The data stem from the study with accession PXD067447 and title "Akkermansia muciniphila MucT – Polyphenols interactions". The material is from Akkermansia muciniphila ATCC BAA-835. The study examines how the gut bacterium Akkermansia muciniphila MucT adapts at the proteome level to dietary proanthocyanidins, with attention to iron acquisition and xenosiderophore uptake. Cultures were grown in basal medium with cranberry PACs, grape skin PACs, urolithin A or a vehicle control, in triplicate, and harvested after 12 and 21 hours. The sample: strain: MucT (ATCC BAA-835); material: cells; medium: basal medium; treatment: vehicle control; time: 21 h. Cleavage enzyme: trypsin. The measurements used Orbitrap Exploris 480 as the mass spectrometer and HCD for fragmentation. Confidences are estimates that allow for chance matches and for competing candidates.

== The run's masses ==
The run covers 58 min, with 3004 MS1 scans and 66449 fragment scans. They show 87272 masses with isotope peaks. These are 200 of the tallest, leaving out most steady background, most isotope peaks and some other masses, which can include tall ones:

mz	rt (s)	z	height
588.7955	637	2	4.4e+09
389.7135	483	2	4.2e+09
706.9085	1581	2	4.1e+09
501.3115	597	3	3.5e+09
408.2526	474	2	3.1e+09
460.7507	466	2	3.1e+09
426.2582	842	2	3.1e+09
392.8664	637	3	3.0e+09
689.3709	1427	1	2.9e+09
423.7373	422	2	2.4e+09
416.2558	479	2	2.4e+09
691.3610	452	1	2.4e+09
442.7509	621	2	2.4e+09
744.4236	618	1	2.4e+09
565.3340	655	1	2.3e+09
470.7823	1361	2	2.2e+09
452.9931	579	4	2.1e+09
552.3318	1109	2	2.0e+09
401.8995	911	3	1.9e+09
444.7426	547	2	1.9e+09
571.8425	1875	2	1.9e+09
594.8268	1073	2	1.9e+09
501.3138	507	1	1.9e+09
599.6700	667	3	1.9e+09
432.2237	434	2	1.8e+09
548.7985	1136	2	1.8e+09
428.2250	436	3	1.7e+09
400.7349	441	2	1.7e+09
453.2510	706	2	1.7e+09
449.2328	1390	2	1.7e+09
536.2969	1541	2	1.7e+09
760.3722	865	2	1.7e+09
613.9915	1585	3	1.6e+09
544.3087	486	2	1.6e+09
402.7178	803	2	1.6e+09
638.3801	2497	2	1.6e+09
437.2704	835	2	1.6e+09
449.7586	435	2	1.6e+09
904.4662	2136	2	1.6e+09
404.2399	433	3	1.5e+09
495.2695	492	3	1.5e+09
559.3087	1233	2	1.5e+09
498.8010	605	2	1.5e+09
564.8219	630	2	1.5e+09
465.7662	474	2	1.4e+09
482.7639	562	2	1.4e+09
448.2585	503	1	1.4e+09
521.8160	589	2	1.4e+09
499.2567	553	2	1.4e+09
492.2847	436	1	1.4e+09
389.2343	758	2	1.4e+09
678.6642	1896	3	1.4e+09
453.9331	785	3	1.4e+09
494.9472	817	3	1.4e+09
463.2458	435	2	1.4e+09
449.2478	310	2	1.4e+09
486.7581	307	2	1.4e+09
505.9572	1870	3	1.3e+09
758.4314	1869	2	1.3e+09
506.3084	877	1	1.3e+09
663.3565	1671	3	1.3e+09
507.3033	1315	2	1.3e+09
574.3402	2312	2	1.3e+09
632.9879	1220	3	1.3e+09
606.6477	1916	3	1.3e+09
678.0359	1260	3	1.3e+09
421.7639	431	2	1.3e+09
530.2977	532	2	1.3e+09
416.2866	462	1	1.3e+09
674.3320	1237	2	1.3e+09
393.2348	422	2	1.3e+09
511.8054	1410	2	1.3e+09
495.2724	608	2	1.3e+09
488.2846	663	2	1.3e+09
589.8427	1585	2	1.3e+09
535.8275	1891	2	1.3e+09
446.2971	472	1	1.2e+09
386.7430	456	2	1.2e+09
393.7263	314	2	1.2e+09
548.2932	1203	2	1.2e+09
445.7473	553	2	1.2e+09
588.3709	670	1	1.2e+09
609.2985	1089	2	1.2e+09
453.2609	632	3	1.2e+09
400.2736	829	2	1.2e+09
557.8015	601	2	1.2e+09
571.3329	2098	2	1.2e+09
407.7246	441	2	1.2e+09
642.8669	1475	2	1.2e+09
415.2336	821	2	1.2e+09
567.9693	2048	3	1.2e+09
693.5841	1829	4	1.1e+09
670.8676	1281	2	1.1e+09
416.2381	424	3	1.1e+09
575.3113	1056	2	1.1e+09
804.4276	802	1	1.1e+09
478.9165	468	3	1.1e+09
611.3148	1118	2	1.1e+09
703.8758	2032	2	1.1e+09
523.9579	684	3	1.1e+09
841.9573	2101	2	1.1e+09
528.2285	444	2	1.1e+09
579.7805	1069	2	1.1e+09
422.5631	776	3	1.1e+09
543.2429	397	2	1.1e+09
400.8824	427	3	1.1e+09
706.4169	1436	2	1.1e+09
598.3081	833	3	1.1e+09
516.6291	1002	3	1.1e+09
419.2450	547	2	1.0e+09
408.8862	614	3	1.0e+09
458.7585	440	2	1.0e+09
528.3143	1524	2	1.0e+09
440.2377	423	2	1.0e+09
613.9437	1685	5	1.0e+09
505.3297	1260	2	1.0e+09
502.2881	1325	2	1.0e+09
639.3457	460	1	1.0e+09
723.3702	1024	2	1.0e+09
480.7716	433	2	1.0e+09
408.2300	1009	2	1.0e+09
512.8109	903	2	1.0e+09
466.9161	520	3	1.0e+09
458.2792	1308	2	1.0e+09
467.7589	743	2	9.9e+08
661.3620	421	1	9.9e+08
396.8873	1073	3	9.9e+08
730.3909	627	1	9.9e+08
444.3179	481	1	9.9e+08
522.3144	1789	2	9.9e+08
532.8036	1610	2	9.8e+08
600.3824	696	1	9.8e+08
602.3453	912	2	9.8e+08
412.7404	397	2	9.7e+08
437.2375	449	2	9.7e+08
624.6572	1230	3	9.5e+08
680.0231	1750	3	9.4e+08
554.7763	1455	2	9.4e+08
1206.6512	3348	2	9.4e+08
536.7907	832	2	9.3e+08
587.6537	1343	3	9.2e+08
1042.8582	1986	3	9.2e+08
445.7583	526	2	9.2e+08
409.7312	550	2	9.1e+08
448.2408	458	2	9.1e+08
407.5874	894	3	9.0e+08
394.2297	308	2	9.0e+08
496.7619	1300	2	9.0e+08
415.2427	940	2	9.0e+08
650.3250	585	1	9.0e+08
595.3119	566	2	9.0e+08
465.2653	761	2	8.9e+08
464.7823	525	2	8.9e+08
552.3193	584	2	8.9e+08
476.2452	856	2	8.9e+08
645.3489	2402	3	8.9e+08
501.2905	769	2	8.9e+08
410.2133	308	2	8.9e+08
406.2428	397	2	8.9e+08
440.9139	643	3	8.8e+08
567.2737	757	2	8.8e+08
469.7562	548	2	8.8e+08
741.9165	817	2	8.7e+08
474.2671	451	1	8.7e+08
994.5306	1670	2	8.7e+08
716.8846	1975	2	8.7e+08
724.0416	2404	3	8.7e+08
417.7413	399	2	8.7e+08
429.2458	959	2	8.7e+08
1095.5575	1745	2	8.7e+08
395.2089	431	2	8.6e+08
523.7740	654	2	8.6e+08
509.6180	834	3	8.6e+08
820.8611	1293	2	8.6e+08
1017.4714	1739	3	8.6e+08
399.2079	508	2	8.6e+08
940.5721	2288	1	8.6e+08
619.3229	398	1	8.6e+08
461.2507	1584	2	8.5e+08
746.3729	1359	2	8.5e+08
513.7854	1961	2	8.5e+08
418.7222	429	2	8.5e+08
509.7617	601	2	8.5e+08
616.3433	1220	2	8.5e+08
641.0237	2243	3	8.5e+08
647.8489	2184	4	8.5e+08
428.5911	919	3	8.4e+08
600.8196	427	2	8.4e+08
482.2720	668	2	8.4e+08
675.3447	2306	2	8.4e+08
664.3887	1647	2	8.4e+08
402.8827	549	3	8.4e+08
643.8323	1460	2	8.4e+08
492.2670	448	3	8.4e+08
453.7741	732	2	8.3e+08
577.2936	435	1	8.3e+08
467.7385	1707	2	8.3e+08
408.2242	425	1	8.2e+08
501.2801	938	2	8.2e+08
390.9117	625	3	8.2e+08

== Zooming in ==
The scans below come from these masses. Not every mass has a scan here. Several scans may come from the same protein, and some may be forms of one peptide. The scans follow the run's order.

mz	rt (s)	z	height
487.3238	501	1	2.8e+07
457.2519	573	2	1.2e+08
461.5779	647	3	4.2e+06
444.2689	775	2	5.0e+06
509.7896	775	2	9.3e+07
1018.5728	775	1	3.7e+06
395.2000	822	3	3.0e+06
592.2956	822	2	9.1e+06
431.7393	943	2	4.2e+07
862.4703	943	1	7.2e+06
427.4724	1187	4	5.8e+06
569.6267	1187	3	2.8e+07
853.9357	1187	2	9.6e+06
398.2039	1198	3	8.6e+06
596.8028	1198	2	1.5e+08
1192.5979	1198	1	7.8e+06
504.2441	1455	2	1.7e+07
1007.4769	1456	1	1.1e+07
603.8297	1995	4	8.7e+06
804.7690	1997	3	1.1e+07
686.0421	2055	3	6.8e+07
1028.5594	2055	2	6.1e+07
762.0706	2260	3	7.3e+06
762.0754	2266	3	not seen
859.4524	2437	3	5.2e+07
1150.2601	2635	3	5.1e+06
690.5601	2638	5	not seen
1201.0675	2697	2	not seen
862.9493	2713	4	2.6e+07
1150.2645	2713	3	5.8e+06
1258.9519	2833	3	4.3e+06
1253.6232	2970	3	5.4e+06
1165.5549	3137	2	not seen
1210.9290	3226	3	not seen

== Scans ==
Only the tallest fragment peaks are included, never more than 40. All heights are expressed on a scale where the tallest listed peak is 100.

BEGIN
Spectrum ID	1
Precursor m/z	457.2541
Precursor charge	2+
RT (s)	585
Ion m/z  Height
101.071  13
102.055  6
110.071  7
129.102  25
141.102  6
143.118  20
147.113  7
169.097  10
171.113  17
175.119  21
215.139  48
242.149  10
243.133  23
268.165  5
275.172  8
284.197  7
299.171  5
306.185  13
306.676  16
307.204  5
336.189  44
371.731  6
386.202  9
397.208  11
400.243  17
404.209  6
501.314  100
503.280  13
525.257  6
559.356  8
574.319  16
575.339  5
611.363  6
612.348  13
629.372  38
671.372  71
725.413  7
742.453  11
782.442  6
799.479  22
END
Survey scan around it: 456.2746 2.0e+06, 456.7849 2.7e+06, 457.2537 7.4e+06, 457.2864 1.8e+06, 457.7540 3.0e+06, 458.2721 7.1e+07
Ion assignments:
101.071,Q immonium
102.055,E immonium
129.102,y1-H2O
147.113,y1
215.139,a2
243.133,b2
268.165,internal PAV
275.172,y2
336.189,y6^2
386.202,y3-H2O
397.208,internal EPAV
404.209,y3
503.280,y4
574.319,y5
671.372,y6
Best candidate: IEPAVEQK (almost certain, 99%)
Source protein: Ancillary SecYEG translocon subunit/Cell division coordinator CpoB TPR domain-containing protein (Amuc_1056, B2UQZ7)

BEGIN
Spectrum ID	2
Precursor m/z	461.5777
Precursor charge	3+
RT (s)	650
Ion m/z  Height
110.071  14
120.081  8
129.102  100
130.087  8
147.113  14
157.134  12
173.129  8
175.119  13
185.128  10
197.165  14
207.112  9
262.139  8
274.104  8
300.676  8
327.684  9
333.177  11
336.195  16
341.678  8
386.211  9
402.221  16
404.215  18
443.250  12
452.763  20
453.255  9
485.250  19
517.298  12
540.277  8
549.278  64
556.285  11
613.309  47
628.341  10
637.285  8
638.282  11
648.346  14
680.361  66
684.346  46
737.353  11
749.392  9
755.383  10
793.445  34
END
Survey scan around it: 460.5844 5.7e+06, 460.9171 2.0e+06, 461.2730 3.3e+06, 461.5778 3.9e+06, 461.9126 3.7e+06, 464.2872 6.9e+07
Ion assignments:
120.081,F immonium
175.119,y1
341.678,b7-NH3^2
485.250,y3
540.277,b5-NH3
556.285,y4
613.309,y5
628.341,b6
684.346,y6
755.383,y7
Best candidate: AKKDNAAAGAFYR (almost certain, 98%)
Source protein: Ancillary SecYEG translocon subunit/Cell division coordinator CpoB TPR domain-containing protein (Amuc_1056, B2UQZ7)
Looks chimeric with: GDTVYNPR [z=2] - b3 274.104, y4 549.278, y5 648.346, y6 749.392

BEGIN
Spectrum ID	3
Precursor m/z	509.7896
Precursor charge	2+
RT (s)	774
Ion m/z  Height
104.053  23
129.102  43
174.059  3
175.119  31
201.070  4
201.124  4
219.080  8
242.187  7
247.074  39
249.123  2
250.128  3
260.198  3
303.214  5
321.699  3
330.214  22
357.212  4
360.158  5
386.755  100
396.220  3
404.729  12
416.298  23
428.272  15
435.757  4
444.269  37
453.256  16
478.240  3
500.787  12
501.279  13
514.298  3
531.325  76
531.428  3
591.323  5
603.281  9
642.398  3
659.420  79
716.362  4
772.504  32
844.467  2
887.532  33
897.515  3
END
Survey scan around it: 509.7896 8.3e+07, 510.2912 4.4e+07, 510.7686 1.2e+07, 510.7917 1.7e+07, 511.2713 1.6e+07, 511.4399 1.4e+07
Ion assignments:
104.053,M immonium
175.119,y1
219.080,a2
242.187,internal IK
247.074,b2
303.214,y2
321.699,y5-NH3^2
330.214,y5^2
357.212,internal DIK
360.158,b3
386.755,y6^2
416.298,y3
435.757,y7-NH3^2
444.269,y7^2
500.787,prec-H2O^2
501.279,prec-NH3^2
514.298,y4-NH3
531.325,y4
603.281,b5
642.398,y5-NH3
659.420,y5
716.362,b6
772.504,y6
844.467,b7
887.532,y7
Best candidate: MDIKDIKR (almost certain, 99%)
Source protein: Ancillary SecYEG translocon subunit/Cell division coordinator CpoB TPR domain-containing protein (Amuc_1056, B2UQZ7)

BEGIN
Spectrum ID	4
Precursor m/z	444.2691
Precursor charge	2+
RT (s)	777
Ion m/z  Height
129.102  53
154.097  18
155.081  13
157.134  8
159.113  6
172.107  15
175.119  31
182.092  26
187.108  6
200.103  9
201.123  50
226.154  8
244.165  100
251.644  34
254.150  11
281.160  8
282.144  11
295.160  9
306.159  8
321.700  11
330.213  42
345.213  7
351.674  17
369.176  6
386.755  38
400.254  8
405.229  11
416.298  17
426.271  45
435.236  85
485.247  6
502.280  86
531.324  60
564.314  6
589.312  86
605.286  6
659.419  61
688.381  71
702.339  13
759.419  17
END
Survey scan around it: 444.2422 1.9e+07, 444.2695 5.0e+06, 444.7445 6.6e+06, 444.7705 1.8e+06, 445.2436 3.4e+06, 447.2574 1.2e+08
Relative to scan 3, the neutral mass is about 131.04 Da lighter. Recurring here: scan 3's y1, y3, y4, y5, y5^2 and y6^2.
Ion assignments:
175.119,y1
201.123,a2
321.700,y5-NH3^2
330.213,y5^2
386.755,y6^2
416.298,y3
531.324,y4
659.419,y5
Best candidate: DIKDIKR (almost certain, 99%)
Source protein: Ancillary SecYEG translocon subunit/Cell division coordinator CpoB TPR domain-containing protein (Amuc_1056, B2UQZ7)
Looks chimeric with: QAVSPVMR [z=2] - b2 200.103, y2 306.159, y3 405.229, y4 502.280, y5 589.312, y6 688.381, y7 759.419

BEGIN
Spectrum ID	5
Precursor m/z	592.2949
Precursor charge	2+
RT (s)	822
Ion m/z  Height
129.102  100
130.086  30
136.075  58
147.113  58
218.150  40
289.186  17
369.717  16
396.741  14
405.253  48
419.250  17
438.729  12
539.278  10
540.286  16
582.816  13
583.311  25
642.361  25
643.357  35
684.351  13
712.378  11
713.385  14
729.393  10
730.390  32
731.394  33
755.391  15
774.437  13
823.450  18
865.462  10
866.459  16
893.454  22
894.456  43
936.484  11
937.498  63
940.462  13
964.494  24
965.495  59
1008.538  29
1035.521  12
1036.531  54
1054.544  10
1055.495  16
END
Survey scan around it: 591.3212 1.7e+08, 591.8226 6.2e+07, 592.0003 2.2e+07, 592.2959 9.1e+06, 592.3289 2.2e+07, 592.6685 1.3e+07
Ion assignments:
136.075,Y immonium
684.351,y6
755.391,y7
940.462,y9
1055.495,y10
Best candidate: KDNAAAGAFYR (highly likely, 90%)
Source protein: Ancillary SecYEG translocon subunit/Cell division coordinator CpoB TPR domain-containing protein (Amuc_1056, B2UQZ7)
Looks chimeric with: RASIVDSYAAK [z=2] - y1 147.113, y2 218.150, y3 289.186, b6 642.361, b7 729.393, y8 866.459

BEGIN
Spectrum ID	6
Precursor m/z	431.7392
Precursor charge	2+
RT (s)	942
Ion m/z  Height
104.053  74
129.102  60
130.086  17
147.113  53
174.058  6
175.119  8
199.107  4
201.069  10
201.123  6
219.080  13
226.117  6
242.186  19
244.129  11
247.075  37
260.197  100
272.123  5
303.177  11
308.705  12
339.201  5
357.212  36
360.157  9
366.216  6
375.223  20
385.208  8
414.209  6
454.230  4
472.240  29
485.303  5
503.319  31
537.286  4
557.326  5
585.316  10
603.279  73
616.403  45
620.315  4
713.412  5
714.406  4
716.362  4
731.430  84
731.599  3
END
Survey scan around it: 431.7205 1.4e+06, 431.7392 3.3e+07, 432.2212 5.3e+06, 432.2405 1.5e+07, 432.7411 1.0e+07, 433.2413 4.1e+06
Compared with scan 3, the neutral mass is about 156.10 Da lighter. The peaks in common include that scan's b2, b3, b5 and b6. Moved by the same mass: that scan's y2 to 147.113 (y1 here), y3 to 260.197 (y2 here), y4 to 375.223 (y3 here), y5 to 503.319 (y4 here), y6 to 616.403 (y5 here).
Ion assignments:
104.053,M immonium
129.102,y1-H2O
130.086,y1-NH3
147.113,y1
219.080,a2
242.186,y2-H2O
244.129,internal KD
247.075,b2
260.197,y2
308.705,y5^2
357.212,y3-H2O
360.157,b3
366.216,y6^2
375.223,y3
472.240,internal DIKD
485.303,y4-H2O
503.319,y4
603.279,b5
616.403,y5
713.412,y6-H2O
714.406,y6-NH3
716.362,b6
731.430,y6
Best candidate: MDIKDIK (almost certain, 99%)
Source protein: Ancillary SecYEG translocon subunit/Cell division coordinator CpoB TPR domain-containing protein (Amuc_1056, B2UQZ7)

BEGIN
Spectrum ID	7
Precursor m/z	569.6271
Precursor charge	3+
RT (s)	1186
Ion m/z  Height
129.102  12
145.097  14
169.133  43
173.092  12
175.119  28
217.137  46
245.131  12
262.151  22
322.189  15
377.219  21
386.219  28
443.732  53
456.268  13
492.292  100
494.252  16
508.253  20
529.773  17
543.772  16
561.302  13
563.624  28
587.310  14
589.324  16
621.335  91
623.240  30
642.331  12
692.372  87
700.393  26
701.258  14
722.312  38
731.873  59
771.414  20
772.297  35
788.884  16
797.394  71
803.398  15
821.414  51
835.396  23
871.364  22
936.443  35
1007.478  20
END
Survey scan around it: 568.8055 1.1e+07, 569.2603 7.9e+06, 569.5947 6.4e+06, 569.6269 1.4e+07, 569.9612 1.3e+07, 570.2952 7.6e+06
Ion assignments:
175.119,y1
217.137,a2
245.131,b2
322.189,y2
386.219,b7^2
443.732,b8^2
456.268,internal NRGK
492.292,y4
508.253,b9^2
543.772,b10^2
563.624,prec-H2O^3
621.335,y5
692.372,y6
700.393,b6
731.873,y13^2
788.884,y14-NH3^2
797.394,y14^2
803.398,y7-H2O
821.414,y7
936.443,y8
1007.478,y9
Best candidate: LMNRGKADEAEGLFR (almost certain, 99%)
Source protein: Ancillary SecYEG translocon subunit/Cell division coordinator CpoB TPR domain-containing protein (Amuc_1056, B2UQZ7)

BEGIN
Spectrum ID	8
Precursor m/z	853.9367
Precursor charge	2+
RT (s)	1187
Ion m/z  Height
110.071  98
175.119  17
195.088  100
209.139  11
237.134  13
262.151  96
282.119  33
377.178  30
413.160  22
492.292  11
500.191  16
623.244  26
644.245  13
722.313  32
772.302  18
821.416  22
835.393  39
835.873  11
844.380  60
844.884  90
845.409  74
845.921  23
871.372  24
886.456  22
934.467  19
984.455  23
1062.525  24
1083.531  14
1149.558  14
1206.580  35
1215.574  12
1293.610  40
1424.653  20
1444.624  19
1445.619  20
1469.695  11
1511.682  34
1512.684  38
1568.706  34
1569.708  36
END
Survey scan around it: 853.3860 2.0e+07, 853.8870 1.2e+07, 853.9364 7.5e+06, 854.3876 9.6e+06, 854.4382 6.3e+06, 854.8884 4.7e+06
The same neutral mass as scan 7, in a different charge state and at about the same time. Recurring here: that scan's y1, y4 and y7.
Ion assignments:
175.119,y1
492.292,y4
821.416,y7
886.456,b8
1215.574,b11
Best candidate: LMNRGKADEAEGLFR (about even, 60%) / something else (about even, 40%)
Source protein: Ancillary SecYEG translocon subunit/Cell division coordinator CpoB TPR domain-containing protein (Amuc_1056, B2UQZ7), if the peptide is right
Looks chimeric with: HGSMSGSGAVIVMDDSR [z=2] - b2 195.088, y2 262.151, b3 282.119, y3 377.178, b4 413.160, b5 500.191, y5 623.244, b7 644.245, y6 722.313, b9 772.302, y7 835.393, b10 871.372, y8 934.467, b11 984.455, y10 1062.525, b12 1083.531, y11 1149.558, y12 1206.580, y13 1293.610, y14 1424.653, b15 1444.624, y15 1511.682, y16 1568.706

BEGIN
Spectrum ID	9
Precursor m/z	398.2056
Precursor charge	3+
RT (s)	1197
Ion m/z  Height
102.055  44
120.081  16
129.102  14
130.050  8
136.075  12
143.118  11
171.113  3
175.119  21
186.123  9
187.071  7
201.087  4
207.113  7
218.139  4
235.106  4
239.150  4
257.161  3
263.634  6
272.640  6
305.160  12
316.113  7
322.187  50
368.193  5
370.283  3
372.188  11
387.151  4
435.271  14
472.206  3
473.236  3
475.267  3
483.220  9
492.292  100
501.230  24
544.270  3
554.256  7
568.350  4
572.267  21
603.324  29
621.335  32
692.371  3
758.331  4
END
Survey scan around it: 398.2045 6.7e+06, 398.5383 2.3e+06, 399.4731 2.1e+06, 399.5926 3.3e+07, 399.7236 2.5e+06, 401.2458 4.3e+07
Against scan 7, the neutral mass is about 514.26 Da lighter. The peaks in common include that scan's y1, y2, y4, y5 and y6. Shifted by that mass: scan 7's b6 to 186.123 (b2 here).
Ion assignments:
102.055,E immonium
120.081,b3-H2O^2
143.118,internal GL-CO
171.113,internal GL
175.119,y1
186.123,b2
187.071,internal AD
201.087,internal EA
218.139,y3^2
239.150,b3-H2O
257.161,b3
305.160,y2-NH3
316.113,internal ADE
322.187,y2
372.188,b4
387.151,internal ADEA
435.271,y3
473.236,a5
475.267,y4-NH3
483.220,b5-H2O
492.292,y4
501.230,b5
544.270,a6
554.256,b6-H2O
572.267,b6
603.324,y5-H2O
621.335,y5
692.371,y6
758.331,b8
Best candidate: GKADEAEGLFR (almost certain, 99%)
Source protein: Ancillary SecYEG translocon subunit/Cell division coordinator CpoB TPR domain-containing protein (Amuc_1056, B2UQZ7)

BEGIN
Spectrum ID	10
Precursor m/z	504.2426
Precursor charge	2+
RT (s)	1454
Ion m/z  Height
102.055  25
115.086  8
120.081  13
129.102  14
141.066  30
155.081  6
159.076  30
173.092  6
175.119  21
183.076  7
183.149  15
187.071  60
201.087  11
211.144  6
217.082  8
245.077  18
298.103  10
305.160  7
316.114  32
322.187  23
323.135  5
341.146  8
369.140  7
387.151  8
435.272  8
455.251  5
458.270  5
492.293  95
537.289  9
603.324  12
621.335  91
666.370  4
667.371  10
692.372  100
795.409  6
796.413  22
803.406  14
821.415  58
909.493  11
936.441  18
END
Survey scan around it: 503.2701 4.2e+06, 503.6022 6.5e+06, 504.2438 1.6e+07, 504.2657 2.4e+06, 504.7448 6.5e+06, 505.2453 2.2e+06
Relative to scan 9, the neutral mass is about 185.12 Da lighter. The peaks in common include that scan's y1, y2, y3, y4, y5 and y6. Shifted by that mass: scan 9's b5 to 316.114 (b3 here), b6 to 387.151 (b4 here).
Ion assignments:
102.055,E immonium
120.081,F immonium
159.076,a2
173.092,internal EA-CO
175.119,y1
183.076,internal EA-H2O
187.071,b2
201.087,internal EA
217.082,internal DE-CO
245.077,internal DE
298.103,b3-H2O
305.160,y2-NH3
316.114,b3
322.187,y2
369.140,b4-H2O
387.151,b4
435.272,y3
492.293,y4
603.324,y5-H2O
621.335,y5
692.372,y6
803.406,y7-H2O
821.415,y7
936.441,y8
Best candidate: ADEAEGLFR (almost certain, 99%)
Source protein: Ancillary SecYEG translocon subunit/Cell division coordinator CpoB TPR domain-containing protein (Amuc_1056, B2UQZ7)

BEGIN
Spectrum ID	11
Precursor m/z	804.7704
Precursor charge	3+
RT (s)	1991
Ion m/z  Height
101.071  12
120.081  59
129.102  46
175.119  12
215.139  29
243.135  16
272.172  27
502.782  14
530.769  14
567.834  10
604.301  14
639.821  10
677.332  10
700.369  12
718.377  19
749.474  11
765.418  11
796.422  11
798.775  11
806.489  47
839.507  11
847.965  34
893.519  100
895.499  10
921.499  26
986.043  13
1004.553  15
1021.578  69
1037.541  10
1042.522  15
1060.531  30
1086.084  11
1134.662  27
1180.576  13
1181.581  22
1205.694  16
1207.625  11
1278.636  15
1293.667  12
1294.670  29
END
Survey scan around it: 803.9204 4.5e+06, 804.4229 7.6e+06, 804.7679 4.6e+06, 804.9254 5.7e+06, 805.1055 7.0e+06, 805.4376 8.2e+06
Ion assignments:
101.071,Q immonium
120.081,F immonium
129.102,y1-H2O
215.139,a2
243.135,b2
502.782,y9-NH3^2
530.769,b10^2
567.834,y10^2
604.301,b11^2
639.821,b12^2
700.369,b6-H2O
718.377,b6
806.489,y7
847.965,y16^2
893.519,y8
921.499,y17^2
1004.553,y9-NH3
1021.578,y9
1042.522,b10-H2O
1060.531,b10
1134.662,y10
1205.694,y11
1278.636,b12
Best candidate: ELAEKFPSSAFALQSGGYLLRK (highly likely, 90%)
Source protein: Ancillary SecYEG translocon subunit/Cell division coordinator CpoB TPR domain-containing protein (Amuc_1056, B2UQZ7)

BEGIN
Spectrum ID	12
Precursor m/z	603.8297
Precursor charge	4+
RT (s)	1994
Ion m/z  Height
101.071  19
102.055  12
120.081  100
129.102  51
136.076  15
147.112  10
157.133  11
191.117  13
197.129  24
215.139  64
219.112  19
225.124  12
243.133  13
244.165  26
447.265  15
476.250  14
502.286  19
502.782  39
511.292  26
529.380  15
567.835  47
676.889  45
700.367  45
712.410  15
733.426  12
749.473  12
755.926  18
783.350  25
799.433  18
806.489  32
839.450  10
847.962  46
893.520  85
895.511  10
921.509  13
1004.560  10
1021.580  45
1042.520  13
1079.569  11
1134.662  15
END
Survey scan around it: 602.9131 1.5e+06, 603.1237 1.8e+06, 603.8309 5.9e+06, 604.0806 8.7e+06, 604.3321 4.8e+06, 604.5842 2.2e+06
Same neutral mass as scan 11, in a different charge state and at about the same time. Recurring here: that scan's b2, y7, y8, y9, y10, y10^2, y16^2 and y17^2.
Ion assignments:
101.071,Q immonium
102.055,a1
120.081,F immonium
129.102,y1-H2O
136.076,Y immonium
147.112,y1
191.117,internal AF-CO
215.139,a2
219.112,internal AF
225.124,b2-H2O
243.133,b2
447.265,y8^2
476.250,internal AEKF
502.286,y9-H2O^2
502.782,y9-NH3^2
511.292,y9^2
529.380,y4
567.835,y10^2
676.889,y12^2
700.367,b6-H2O
712.410,y13^2
749.473,y6
755.926,y14^2
799.433,y15^2
806.489,y7
839.450,y16-NH3^2
847.962,y16^2
893.520,y8
921.509,y17^2
1004.560,y9-NH3
1021.580,y9
1042.520,b10-H2O
1134.662,y10
Best candidate: ELAEKFPSSAFALQSGGYLLRK (almost certain, 99%)
Source protein: Ancillary SecYEG translocon subunit/Cell division coordinator CpoB TPR domain-containing protein (Amuc_1056, B2UQZ7)

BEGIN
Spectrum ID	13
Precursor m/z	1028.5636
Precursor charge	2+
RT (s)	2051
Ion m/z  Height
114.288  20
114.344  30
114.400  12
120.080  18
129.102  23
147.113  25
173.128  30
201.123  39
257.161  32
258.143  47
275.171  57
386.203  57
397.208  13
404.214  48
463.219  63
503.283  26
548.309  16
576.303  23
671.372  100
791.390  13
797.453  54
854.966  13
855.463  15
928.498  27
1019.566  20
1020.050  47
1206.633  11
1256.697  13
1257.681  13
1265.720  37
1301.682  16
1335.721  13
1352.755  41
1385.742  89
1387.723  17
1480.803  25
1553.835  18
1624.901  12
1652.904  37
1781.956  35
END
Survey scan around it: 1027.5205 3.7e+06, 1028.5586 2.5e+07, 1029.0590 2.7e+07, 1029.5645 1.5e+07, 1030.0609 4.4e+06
Compared with scan 1, this peptide measures about 1142.62 Da heavier. Recurring here: that scan's y1, y2, y3, y4 and y6. Shifted by that mass: scan 1's b2 to 1385.742 (b12 here).
Ion assignments:
120.080,F immonium
129.102,y1-H2O
147.113,y1
173.128,a2
201.123,b2
257.161,y2-H2O
258.143,y2-NH3
275.171,y2
386.203,y3-H2O
397.208,internal EPAV
404.214,y3
463.219,b4
503.283,y4
548.309,a5
576.303,b5
671.372,y6
791.390,b7
797.453,y14^2
854.966,y15^2
855.463,y15^2+i
928.498,y16^2
1020.050,prec-NH3^2
1256.697,b11
1265.720,y11
1335.721,y12-NH3
1352.755,y12
1385.742,b12
1480.803,y13
1553.835,b14
1624.901,a15
1652.904,b15
1781.956,b16
Best candidate: SLFDIQSPVRIEPAVEQK (almost certain, 99%)
Source protein: Ancillary SecYEG translocon subunit/Cell division coordinator CpoB TPR domain-containing protein (Amuc_1056, B2UQZ7)

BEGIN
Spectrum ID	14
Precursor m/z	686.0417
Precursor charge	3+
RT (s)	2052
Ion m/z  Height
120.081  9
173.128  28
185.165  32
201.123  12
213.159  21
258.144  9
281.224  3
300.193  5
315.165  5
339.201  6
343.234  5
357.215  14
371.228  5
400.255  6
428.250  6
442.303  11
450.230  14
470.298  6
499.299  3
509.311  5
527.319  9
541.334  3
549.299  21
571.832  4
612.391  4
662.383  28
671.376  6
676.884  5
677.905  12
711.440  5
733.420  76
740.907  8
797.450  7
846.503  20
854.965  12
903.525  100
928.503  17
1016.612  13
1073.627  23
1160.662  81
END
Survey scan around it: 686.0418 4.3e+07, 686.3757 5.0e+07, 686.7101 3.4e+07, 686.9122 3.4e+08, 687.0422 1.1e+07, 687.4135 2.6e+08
The same neutral mass as scan 13, at another charge and at about the same time. Shared peaks include that scan's b2, y6, y14^2, y15^2 and y16^2.
Ion assignments:
120.081,F immonium
173.128,a2
201.123,b2
258.144,y2-NH3
671.376,y6
676.884,y12^2
740.907,y13^2
797.450,y14^2
854.965,y15^2
928.503,y16^2
Best candidate: SLFDIQSPVRIEPAVEQK (highly likely, 90%)
Source protein: Ancillary SecYEG translocon subunit/Cell division coordinator CpoB TPR domain-containing protein (Amuc_1056, B2UQZ7)
Looks chimeric with: VLSGLGIAIVSTSR [z=2] - b2 213.159, b3 300.193, b4 357.215, y4 450.230, b5 470.298, b6 527.319, y5 549.299, y6 662.383, b8 711.440, y7 733.420, y8 846.503, y9 903.525, y10 1016.612, y11 1073.627, y12 1160.662

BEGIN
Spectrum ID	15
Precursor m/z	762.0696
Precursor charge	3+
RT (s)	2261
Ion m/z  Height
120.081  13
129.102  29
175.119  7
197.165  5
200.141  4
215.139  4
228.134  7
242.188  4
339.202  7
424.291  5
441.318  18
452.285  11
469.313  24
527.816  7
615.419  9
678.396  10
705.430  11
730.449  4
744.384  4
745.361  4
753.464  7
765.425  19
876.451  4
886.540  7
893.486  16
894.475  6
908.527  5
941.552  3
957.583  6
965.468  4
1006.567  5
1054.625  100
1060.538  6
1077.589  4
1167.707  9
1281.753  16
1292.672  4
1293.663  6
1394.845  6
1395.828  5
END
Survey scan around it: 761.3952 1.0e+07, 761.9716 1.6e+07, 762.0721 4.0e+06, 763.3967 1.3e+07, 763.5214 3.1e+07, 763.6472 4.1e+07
Against scan 11, this peptide measures about 128.10 Da lighter. Recurring here: that scan's b10. Shifted by that mass: that scan's y7 to 678.396 (y6 here), y8 to 765.425 (y7 here), y9 to 893.486 (y8 here), y10 to 1006.567 (y9 here), y11 to 1077.589 (y10 here).
Ion assignments:
120.081,F immonium
175.119,y1
215.139,a2
678.396,y6
765.425,y7
876.451,y8-NH3
893.486,y8
1006.567,y9
1060.538,b10
1077.589,y10
Best candidate: ELAEKFPSSAFALQSGGYLLR (highly likely, 90%)
Source protein: Ancillary SecYEG translocon subunit/Cell division coordinator CpoB TPR domain-containing protein (Amuc_1056, B2UQZ7)
Looks chimeric with: KLNLPAGVDITIRI [z=2] - b2 242.188, b4 469.313, y5 615.419, y6 730.449, y8 886.540, y10 1054.625, y11 1167.707, y12 1281.753, y13 1394.845

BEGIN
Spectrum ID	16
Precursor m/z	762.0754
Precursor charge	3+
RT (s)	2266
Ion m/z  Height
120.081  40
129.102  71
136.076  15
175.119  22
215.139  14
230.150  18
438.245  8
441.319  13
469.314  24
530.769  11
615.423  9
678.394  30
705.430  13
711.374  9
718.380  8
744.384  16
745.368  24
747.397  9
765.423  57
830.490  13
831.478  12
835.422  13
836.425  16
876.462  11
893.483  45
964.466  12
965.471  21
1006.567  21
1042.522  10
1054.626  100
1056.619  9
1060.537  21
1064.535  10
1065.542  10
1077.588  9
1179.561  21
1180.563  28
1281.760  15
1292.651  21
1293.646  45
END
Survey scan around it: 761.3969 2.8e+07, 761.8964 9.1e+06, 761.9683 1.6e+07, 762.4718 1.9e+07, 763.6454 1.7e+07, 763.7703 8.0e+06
Same precursor as scan 15 and at about the same time. Recurring here: that scan's b10, y1, y6, y7, y8 and y9.
Ion assignments:
120.081,F immonium
136.076,Y immonium
175.119,y1
215.139,a2
438.245,y8-H2O^2
530.769,b10^2
678.394,y6
718.380,b6
765.423,y7
876.462,y8-NH3
893.483,y8
1006.567,y9
1042.522,b10-H2O
1060.537,b10
Best candidate: ELAEKFPSSAFALQSGGYLLR (highly likely, 90%)
Source protein: Ancillary SecYEG translocon subunit/Cell division coordinator CpoB TPR domain-containing protein (Amuc_1056, B2UQZ7)

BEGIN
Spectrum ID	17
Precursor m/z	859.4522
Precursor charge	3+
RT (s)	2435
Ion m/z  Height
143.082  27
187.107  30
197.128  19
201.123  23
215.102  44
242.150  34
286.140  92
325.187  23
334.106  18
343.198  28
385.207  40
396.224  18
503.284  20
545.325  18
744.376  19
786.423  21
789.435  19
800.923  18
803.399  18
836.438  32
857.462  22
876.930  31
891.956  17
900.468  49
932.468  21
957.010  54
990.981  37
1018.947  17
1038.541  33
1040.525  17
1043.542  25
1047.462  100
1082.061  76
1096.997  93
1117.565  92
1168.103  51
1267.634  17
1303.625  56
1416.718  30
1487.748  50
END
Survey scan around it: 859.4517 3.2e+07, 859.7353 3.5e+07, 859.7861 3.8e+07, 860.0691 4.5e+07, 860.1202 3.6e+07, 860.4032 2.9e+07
Ion assignments:
143.082,b2
201.123,y2-NH3
242.150,b3
286.140,internal EGV
325.187,b4-H2O
343.198,b4
396.224,b5-H2O
503.284,y5
744.376,y14^2
800.923,y15^2
836.438,y16^2
891.956,y17-NH3^2
900.468,y17^2
932.468,y9
957.010,y18^2
1038.541,y19^2
1082.061,y20^2
1168.103,y22^2
1303.625,y12
1416.718,y13
1487.748,y14
Best candidate: AAVTASYLQAIALWNAGKEDEGVAK (almost certain, 99%)
Source protein: Ancillary SecYEG translocon subunit/Cell division coordinator CpoB TPR domain-containing protein (Amuc_1056, B2UQZ7)

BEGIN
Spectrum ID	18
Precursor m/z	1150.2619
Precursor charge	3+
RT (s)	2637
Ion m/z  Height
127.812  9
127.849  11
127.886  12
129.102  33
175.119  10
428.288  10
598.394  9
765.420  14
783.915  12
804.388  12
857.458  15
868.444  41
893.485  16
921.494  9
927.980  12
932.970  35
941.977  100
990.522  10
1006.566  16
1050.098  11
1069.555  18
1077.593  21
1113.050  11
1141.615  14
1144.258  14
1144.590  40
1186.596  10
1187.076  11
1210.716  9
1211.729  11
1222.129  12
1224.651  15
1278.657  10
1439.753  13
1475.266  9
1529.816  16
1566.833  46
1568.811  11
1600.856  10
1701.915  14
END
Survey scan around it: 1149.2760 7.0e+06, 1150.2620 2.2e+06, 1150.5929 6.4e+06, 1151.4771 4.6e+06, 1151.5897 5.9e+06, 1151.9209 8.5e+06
Against scan 16, this peptide measures about 1164.56 Da heavier. The peaks in common include that scan's y1, y7, y8 and y9. Shifted by that mass, divided by the ion's charge: that scan's b10^2 to 1113.050 (b21^2 here).
Ion assignments:
175.119,y1
765.420,y7
783.915,y15^2
804.388,b15^2
857.458,y16^2
868.444,b16^2
893.485,y8
921.494,y17^2
932.970,b17-H2O^2
941.977,b17^2
990.522,b18^2
1006.566,y9
1069.555,y20-NH3^2
1077.593,y10
1113.050,b21^2
1144.258,prec-H2O^3
1144.590,prec-NH3^3
1186.596,b22^2
1222.129,b23^2
1224.651,y11
1278.657,b24^2
1439.753,y26^2
1475.266,y27^2
1566.833,y15
Best candidate: KDNAAAGAFYRELAEKFPSSAFALQSGGYLLR (highly likely, 90%)
Source protein: Ancillary SecYEG translocon subunit/Cell division coordinator CpoB TPR domain-containing protein (Amuc_1056, B2UQZ7)

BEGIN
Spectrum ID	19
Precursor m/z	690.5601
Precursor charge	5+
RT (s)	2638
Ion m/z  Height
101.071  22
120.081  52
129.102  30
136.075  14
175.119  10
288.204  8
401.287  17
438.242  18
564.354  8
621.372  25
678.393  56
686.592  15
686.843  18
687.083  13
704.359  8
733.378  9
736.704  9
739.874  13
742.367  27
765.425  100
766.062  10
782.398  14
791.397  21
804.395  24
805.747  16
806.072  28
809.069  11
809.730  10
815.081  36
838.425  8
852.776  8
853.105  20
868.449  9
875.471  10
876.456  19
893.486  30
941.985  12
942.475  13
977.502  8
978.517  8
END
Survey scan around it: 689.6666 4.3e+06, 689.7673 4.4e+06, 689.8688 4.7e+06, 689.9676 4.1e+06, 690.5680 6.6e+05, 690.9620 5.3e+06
The same neutral mass as scan 18, at another charge and at about the same time. The peaks in common include that scan's b15^2, b16^2, b17^2, y1, y7 and y8.
Ion assignments:
101.071,Q immonium
120.081,F immonium
136.075,Y immonium
175.119,y1
288.204,y2
401.287,y3
438.242,y8-H2O^2
564.354,y4
621.372,y5
678.393,y6
704.359,b13^2
739.874,b14^2
742.367,b21^3
765.425,y7
791.397,b22^3
804.395,b15^2
815.081,b23^3
852.776,b24^3
853.105,b24^3+i
868.449,b16^2
875.471,y8-H2O
876.456,y8-NH3
893.486,y8
941.985,b17^2
977.502,y18-NH3^2
Best candidate: KDNAAAGAFYRELAEKFPSSAFALQSGGYLLR (almost certain, 99%)
Source protein: Ancillary SecYEG translocon subunit/Cell division coordinator CpoB TPR domain-containing protein (Amuc_1056, B2UQZ7)

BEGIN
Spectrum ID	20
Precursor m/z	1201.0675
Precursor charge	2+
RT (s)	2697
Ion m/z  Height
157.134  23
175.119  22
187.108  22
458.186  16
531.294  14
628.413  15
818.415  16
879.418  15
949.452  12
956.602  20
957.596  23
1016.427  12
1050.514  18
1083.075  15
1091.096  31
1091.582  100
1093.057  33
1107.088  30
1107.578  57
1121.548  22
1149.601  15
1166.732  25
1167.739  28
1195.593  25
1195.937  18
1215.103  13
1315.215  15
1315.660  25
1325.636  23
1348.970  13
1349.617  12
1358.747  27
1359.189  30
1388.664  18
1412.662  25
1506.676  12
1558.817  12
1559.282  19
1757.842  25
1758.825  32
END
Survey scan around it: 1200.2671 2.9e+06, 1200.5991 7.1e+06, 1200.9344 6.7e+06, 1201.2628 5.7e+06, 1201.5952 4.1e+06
Ion assignments:
175.119,y1
187.108,b2
531.294,y5
818.415,y7
879.418,y16^2
949.452,y8
1050.514,y9
1121.548,y10
1325.636,y12
1412.662,y13
1757.842,y16
Best candidate: SVVDAGDPTFSGFATMC(pam)LGDIAR (about even, 40%) / something else (about even, 60%)
Source protein: Ancillary SecYEG translocon subunit/Cell division coordinator CpoB TPR domain-containing protein (Amuc_1056, B2UQZ7), if the peptide is right

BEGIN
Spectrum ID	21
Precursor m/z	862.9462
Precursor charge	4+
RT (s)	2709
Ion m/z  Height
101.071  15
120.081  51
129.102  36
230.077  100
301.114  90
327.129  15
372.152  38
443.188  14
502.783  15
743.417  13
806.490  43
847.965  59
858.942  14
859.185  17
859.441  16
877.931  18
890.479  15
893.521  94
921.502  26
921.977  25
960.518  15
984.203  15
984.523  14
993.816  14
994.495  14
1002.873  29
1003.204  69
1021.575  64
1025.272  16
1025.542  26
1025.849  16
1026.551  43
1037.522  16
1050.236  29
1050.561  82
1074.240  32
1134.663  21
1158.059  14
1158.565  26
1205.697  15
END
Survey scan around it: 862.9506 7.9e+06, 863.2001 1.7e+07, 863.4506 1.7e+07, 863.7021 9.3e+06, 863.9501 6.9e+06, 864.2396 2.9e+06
Against scan 12, the neutral mass is about 1036.47 Da heavier. Shared peaks include scan 12's y7, y8, y9, y10, y16^2 and y17^2.
Ion assignments:
101.071,Q immonium
120.081,F immonium
129.102,y1-H2O
230.077,b2
301.114,b3
372.152,b4
443.188,b5
502.783,y9-NH3^2
806.490,y7
847.965,y16^2
877.931,b16^2
893.521,y8
921.502,y17^2
1002.873,y27^3
1003.204,y27^3+i
1021.575,y9
1026.551,y28^3
1134.663,y10
1158.059,b22^2
1158.565,b22^2+i
1205.697,y11
Best candidate: DNAAAGAFYRELAEKFPSSAFALQSGGYLLRK (highly likely, 90%)
Source protein: Ancillary SecYEG translocon subunit/Cell division coordinator CpoB TPR domain-containing protein (Amuc_1056, B2UQZ7)

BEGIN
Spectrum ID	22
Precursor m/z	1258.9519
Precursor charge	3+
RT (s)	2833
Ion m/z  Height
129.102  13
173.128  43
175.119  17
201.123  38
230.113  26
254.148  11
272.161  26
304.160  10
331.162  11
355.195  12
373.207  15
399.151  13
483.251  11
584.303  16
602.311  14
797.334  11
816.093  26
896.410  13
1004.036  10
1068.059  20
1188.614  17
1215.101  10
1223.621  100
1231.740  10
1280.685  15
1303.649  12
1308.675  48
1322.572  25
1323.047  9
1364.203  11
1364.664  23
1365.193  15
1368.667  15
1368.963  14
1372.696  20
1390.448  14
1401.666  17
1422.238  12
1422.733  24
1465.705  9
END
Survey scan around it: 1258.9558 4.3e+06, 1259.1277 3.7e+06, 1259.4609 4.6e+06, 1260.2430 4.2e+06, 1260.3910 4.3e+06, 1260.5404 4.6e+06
Ion assignments:
175.119,y1
797.334,y7
896.410,y8
1364.664,y12
Best candidate: KAGAALVAAM(ox)PESPATGEISLDEQGLQQVVADFDSSR (about even, 60%) / something else (about even, 40%)
Source protein: Ancillary SecYEG translocon subunit/Cell division coordinator CpoB TPR domain-containing protein (Amuc_1056, B2UQZ7), if the peptide is right

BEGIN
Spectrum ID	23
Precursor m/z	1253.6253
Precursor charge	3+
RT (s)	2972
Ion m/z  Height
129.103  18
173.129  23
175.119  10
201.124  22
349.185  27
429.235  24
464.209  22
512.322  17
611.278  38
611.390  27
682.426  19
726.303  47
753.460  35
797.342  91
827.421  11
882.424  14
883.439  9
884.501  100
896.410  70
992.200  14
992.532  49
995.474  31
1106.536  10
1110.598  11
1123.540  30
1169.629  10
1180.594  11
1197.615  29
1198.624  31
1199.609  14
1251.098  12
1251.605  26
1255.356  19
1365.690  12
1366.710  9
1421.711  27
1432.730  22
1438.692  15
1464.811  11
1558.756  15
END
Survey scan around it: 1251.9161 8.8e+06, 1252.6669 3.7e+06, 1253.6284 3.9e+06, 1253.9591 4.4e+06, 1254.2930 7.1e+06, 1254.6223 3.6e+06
Ion assignments:
173.129,internal IS-CO
175.119,y1
201.124,internal IS
349.185,y3
429.235,internal ISLD
464.209,y4
512.322,b6
611.278,y5
611.390,b7
682.426,b8
726.303,y6
753.460,b9
797.342,y7
884.501,b10
896.410,y8
995.474,y9
1110.598,b12
1123.540,y10
1169.629,a13
1180.594,b13-NH3
1197.615,b13
1198.624,b13+i
1251.605,y11
1421.711,y13
Best candidate: KAGAALVAAMPESPATGEISLDEQGLQQVVADFDSSR (almost certain, 99%)
Source protein: Ancillary SecYEG translocon subunit/Cell division coordinator CpoB TPR domain-containing protein (Amuc_1056, B2UQZ7)

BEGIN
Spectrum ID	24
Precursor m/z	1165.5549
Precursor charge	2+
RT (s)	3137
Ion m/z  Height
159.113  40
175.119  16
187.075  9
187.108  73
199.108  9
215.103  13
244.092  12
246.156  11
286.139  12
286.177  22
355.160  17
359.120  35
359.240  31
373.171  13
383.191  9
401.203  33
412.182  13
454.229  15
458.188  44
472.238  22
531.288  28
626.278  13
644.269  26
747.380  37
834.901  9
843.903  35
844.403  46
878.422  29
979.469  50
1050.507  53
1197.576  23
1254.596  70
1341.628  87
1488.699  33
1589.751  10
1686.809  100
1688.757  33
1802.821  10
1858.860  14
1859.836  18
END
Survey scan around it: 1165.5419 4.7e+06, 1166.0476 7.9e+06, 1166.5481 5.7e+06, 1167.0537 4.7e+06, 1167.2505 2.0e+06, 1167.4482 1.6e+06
Ion assignments:
159.113,a2
175.119,y1
187.108,b2
199.108,internal PT
215.103,internal VD
244.092,internal DAG
246.156,y2
286.139,internal VDA
286.177,b3
359.120,internal DAGD
359.240,y3
383.191,b4-H2O
401.203,b4
454.229,b5-H2O
472.238,b5
531.288,y5
626.278,b7-H2O
747.380,y7
834.901,y16-H2O^2
843.903,y16^2
844.403,y16^2+i
878.422,y8
979.469,y9
1050.507,y10
1197.576,y11
1254.596,y12
1341.628,y13
1488.699,y14
1589.751,y15
1686.809,y16
1858.860,y18
Best candidate: SVVDAGDPTFSGFATMCLGDIAR (highly likely, 90%)
Source protein: Ancillary SecYEG translocon subunit/Cell division coordinator CpoB TPR domain-containing protein (Amuc_1056, B2UQZ7)

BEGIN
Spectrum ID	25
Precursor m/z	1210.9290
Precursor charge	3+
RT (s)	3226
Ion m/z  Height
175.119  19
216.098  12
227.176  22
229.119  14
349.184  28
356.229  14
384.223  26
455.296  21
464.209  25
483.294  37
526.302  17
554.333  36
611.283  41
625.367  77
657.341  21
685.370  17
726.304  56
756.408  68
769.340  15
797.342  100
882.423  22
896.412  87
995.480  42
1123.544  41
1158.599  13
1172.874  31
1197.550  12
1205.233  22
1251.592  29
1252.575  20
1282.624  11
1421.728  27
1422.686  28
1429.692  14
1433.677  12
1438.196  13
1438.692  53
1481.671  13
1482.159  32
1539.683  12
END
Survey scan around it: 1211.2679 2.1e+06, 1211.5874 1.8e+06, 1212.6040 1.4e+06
Relative to scan 23, the neutral mass is about 128.09 Da lighter. Recurring here: scan 23's y5, y6, y7, y8, y9, y10, y11 and y13. Moved by the same mass: scan 23's b6 to 384.223 (b5 here), b7 to 483.294 (b6 here), b8 to 554.333 (b7 here), b9 to 625.367 (b8 here), b10 to 756.408 (b9 here).
Ion assignments:
175.119,y1
229.119,internal LD
349.184,y3
356.229,a5
384.223,b5
455.296,a6
464.209,y4
483.294,b6
554.333,b7
611.283,y5
625.367,b8
726.304,y6
756.408,b9
797.342,y7
896.412,y8
995.480,y9
1123.544,y10
1205.233,prec-NH3^3
1251.592,y11
1421.728,y13
1429.692,y27-NH3^2
1438.196,y27^2
Best candidate: AGAALVAAMPESPATGEISLDEQGLQQVVADFDSSR (highly likely, 90%)
Source protein: Ancillary SecYEG translocon subunit/Cell division coordinator CpoB TPR domain-containing protein (Amuc_1056, B2UQZ7)

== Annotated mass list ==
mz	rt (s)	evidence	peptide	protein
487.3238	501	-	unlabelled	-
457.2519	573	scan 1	IEPAVEQK	Ancillary SecYEG translocon subunit/Cell division coordinator CpoB TPR domain-containing protein (B2UQZ7)
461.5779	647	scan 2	AKKDNAAAGAFYR	Ancillary SecYEG translocon subunit/Cell division coordinator CpoB TPR domain-containing protein (B2UQZ7)
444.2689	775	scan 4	DIKDIKR	Ancillary SecYEG translocon subunit/Cell division coordinator CpoB TPR domain-containing protein (B2UQZ7)
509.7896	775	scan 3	MDIKDIKR	Ancillary SecYEG translocon subunit/Cell division coordinator CpoB TPR domain-containing protein (B2UQZ7)
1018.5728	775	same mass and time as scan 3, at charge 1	MDIKDIKR	Ancillary SecYEG translocon subunit/Cell division coordinator CpoB TPR domain-containing protein (B2UQZ7)
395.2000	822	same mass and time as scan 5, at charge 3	KDNAAAGAFYR	Ancillary SecYEG translocon subunit/Cell division coordinator CpoB TPR domain-containing protein (B2UQZ7)
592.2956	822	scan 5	KDNAAAGAFYR	Ancillary SecYEG translocon subunit/Cell division coordinator CpoB TPR domain-containing protein (B2UQZ7)
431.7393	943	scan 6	MDIKDIK	Ancillary SecYEG translocon subunit/Cell division coordinator CpoB TPR domain-containing protein (B2UQZ7)
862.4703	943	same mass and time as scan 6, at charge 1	MDIKDIK	Ancillary SecYEG translocon subunit/Cell division coordinator CpoB TPR domain-containing protein (B2UQZ7)
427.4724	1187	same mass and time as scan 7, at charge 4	LMNRGKADEAEGLFR	Ancillary SecYEG translocon subunit/Cell division coordinator CpoB TPR domain-containing protein (B2UQZ7)
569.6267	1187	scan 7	LMNRGKADEAEGLFR	Ancillary SecYEG translocon subunit/Cell division coordinator CpoB TPR domain-containing protein (B2UQZ7)
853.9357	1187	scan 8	LMNRGKADEAEGLFR (uncertain)	Ancillary SecYEG translocon subunit/Cell division coordinator CpoB TPR domain-containing protein (B2UQZ7), if the peptide is right
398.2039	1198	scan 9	GKADEAEGLFR	Ancillary SecYEG translocon subunit/Cell division coordinator CpoB TPR domain-containing protein (B2UQZ7)
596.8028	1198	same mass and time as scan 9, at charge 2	GKADEAEGLFR	Ancillary SecYEG translocon subunit/Cell division coordinator CpoB TPR domain-containing protein (B2UQZ7)
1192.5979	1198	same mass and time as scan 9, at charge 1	GKADEAEGLFR	Ancillary SecYEG translocon subunit/Cell division coordinator CpoB TPR domain-containing protein (B2UQZ7)
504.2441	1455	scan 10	ADEAEGLFR	Ancillary SecYEG translocon subunit/Cell division coordinator CpoB TPR domain-containing protein (B2UQZ7)
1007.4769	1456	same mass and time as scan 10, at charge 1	ADEAEGLFR	Ancillary SecYEG translocon subunit/Cell division coordinator CpoB TPR domain-containing protein (B2UQZ7)
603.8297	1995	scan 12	ELAEKFPSSAFALQSGGYLLRK	Ancillary SecYEG translocon subunit/Cell division coordinator CpoB TPR domain-containing protein (B2UQZ7)
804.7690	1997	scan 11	ELAEKFPSSAFALQSGGYLLRK	Ancillary SecYEG translocon subunit/Cell division coordinator CpoB TPR domain-containing protein (B2UQZ7)
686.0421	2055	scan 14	SLFDIQSPVRIEPAVEQK	Ancillary SecYEG translocon subunit/Cell division coordinator CpoB TPR domain-containing protein (B2UQZ7)
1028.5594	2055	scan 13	SLFDIQSPVRIEPAVEQK	Ancillary SecYEG translocon subunit/Cell division coordinator CpoB TPR domain-containing protein (B2UQZ7)
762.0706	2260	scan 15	ELAEKFPSSAFALQSGGYLLR	Ancillary SecYEG translocon subunit/Cell division coordinator CpoB TPR domain-containing protein (B2UQZ7)
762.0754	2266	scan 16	ELAEKFPSSAFALQSGGYLLR	Ancillary SecYEG translocon subunit/Cell division coordinator CpoB TPR domain-containing protein (B2UQZ7)
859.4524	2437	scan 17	AAVTASYLQAIALWNAGKEDEGVAK	Ancillary SecYEG translocon subunit/Cell division coordinator CpoB TPR domain-containing protein (B2UQZ7)
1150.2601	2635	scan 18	KDNAAAGAFYRELAEKFPSSAFALQSGGYLLR	Ancillary SecYEG translocon subunit/Cell division coordinator CpoB TPR domain-containing protein (B2UQZ7)
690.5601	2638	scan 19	KDNAAAGAFYRELAEKFPSSAFALQSGGYLLR	Ancillary SecYEG translocon subunit/Cell division coordinator CpoB TPR domain-containing protein (B2UQZ7)
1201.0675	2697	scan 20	SVVDAGDPTFSGFATMC(pam)LGDIAR (only a guess)	Ancillary SecYEG translocon subunit/Cell division coordinator CpoB TPR domain-containing protein (B2UQZ7), if the peptide is right
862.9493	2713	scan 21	DNAAAGAFYRELAEKFPSSAFALQSGGYLLRK	Ancillary SecYEG translocon subunit/Cell division coordinator CpoB TPR domain-containing protein (B2UQZ7)
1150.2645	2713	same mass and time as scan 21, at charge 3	DNAAAGAFYRELAEKFPSSAFALQSGGYLLRK	Ancillary SecYEG translocon subunit/Cell division coordinator CpoB TPR domain-containing protein (B2UQZ7)
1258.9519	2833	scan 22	KAGAALVAAM(ox)PESPATGEISLDEQGLQQVVADFDSSR (uncertain)	Ancillary SecYEG translocon subunit/Cell division coordinator CpoB TPR domain-containing protein (B2UQZ7), if the peptide is right
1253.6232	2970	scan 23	KAGAALVAAMPESPATGEISLDEQGLQQVVADFDSSR	Ancillary SecYEG translocon subunit/Cell division coordinator CpoB TPR domain-containing protein (B2UQZ7)
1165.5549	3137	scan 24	SVVDAGDPTFSGFATMCLGDIAR	Ancillary SecYEG translocon subunit/Cell division coordinator CpoB TPR domain-containing protein (B2UQZ7)
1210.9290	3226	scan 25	AGAALVAAMPESPATGEISLDEQGLQQVVADFDSSR	Ancillary SecYEG translocon subunit/Cell division coordinator CpoB TPR domain-containing protein (B2UQZ7)

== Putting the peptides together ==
- Scans 1, 2, 3, 4, 5, 6, 7, 9, 10, 11, 12, 13, 14, 15, 16, 17, 18, 19, 21, 23, 24 and 25: 18 peptides of Ancillary SecYEG translocon subunit/Cell division coordinator CpoB TPR domain-containing protein (Amuc_1056, B2UQZ7). These scans cover residues 1-8, 69-130 and 155-245 of its 245 residues. Scans 8, 20 and 22 may belong here too.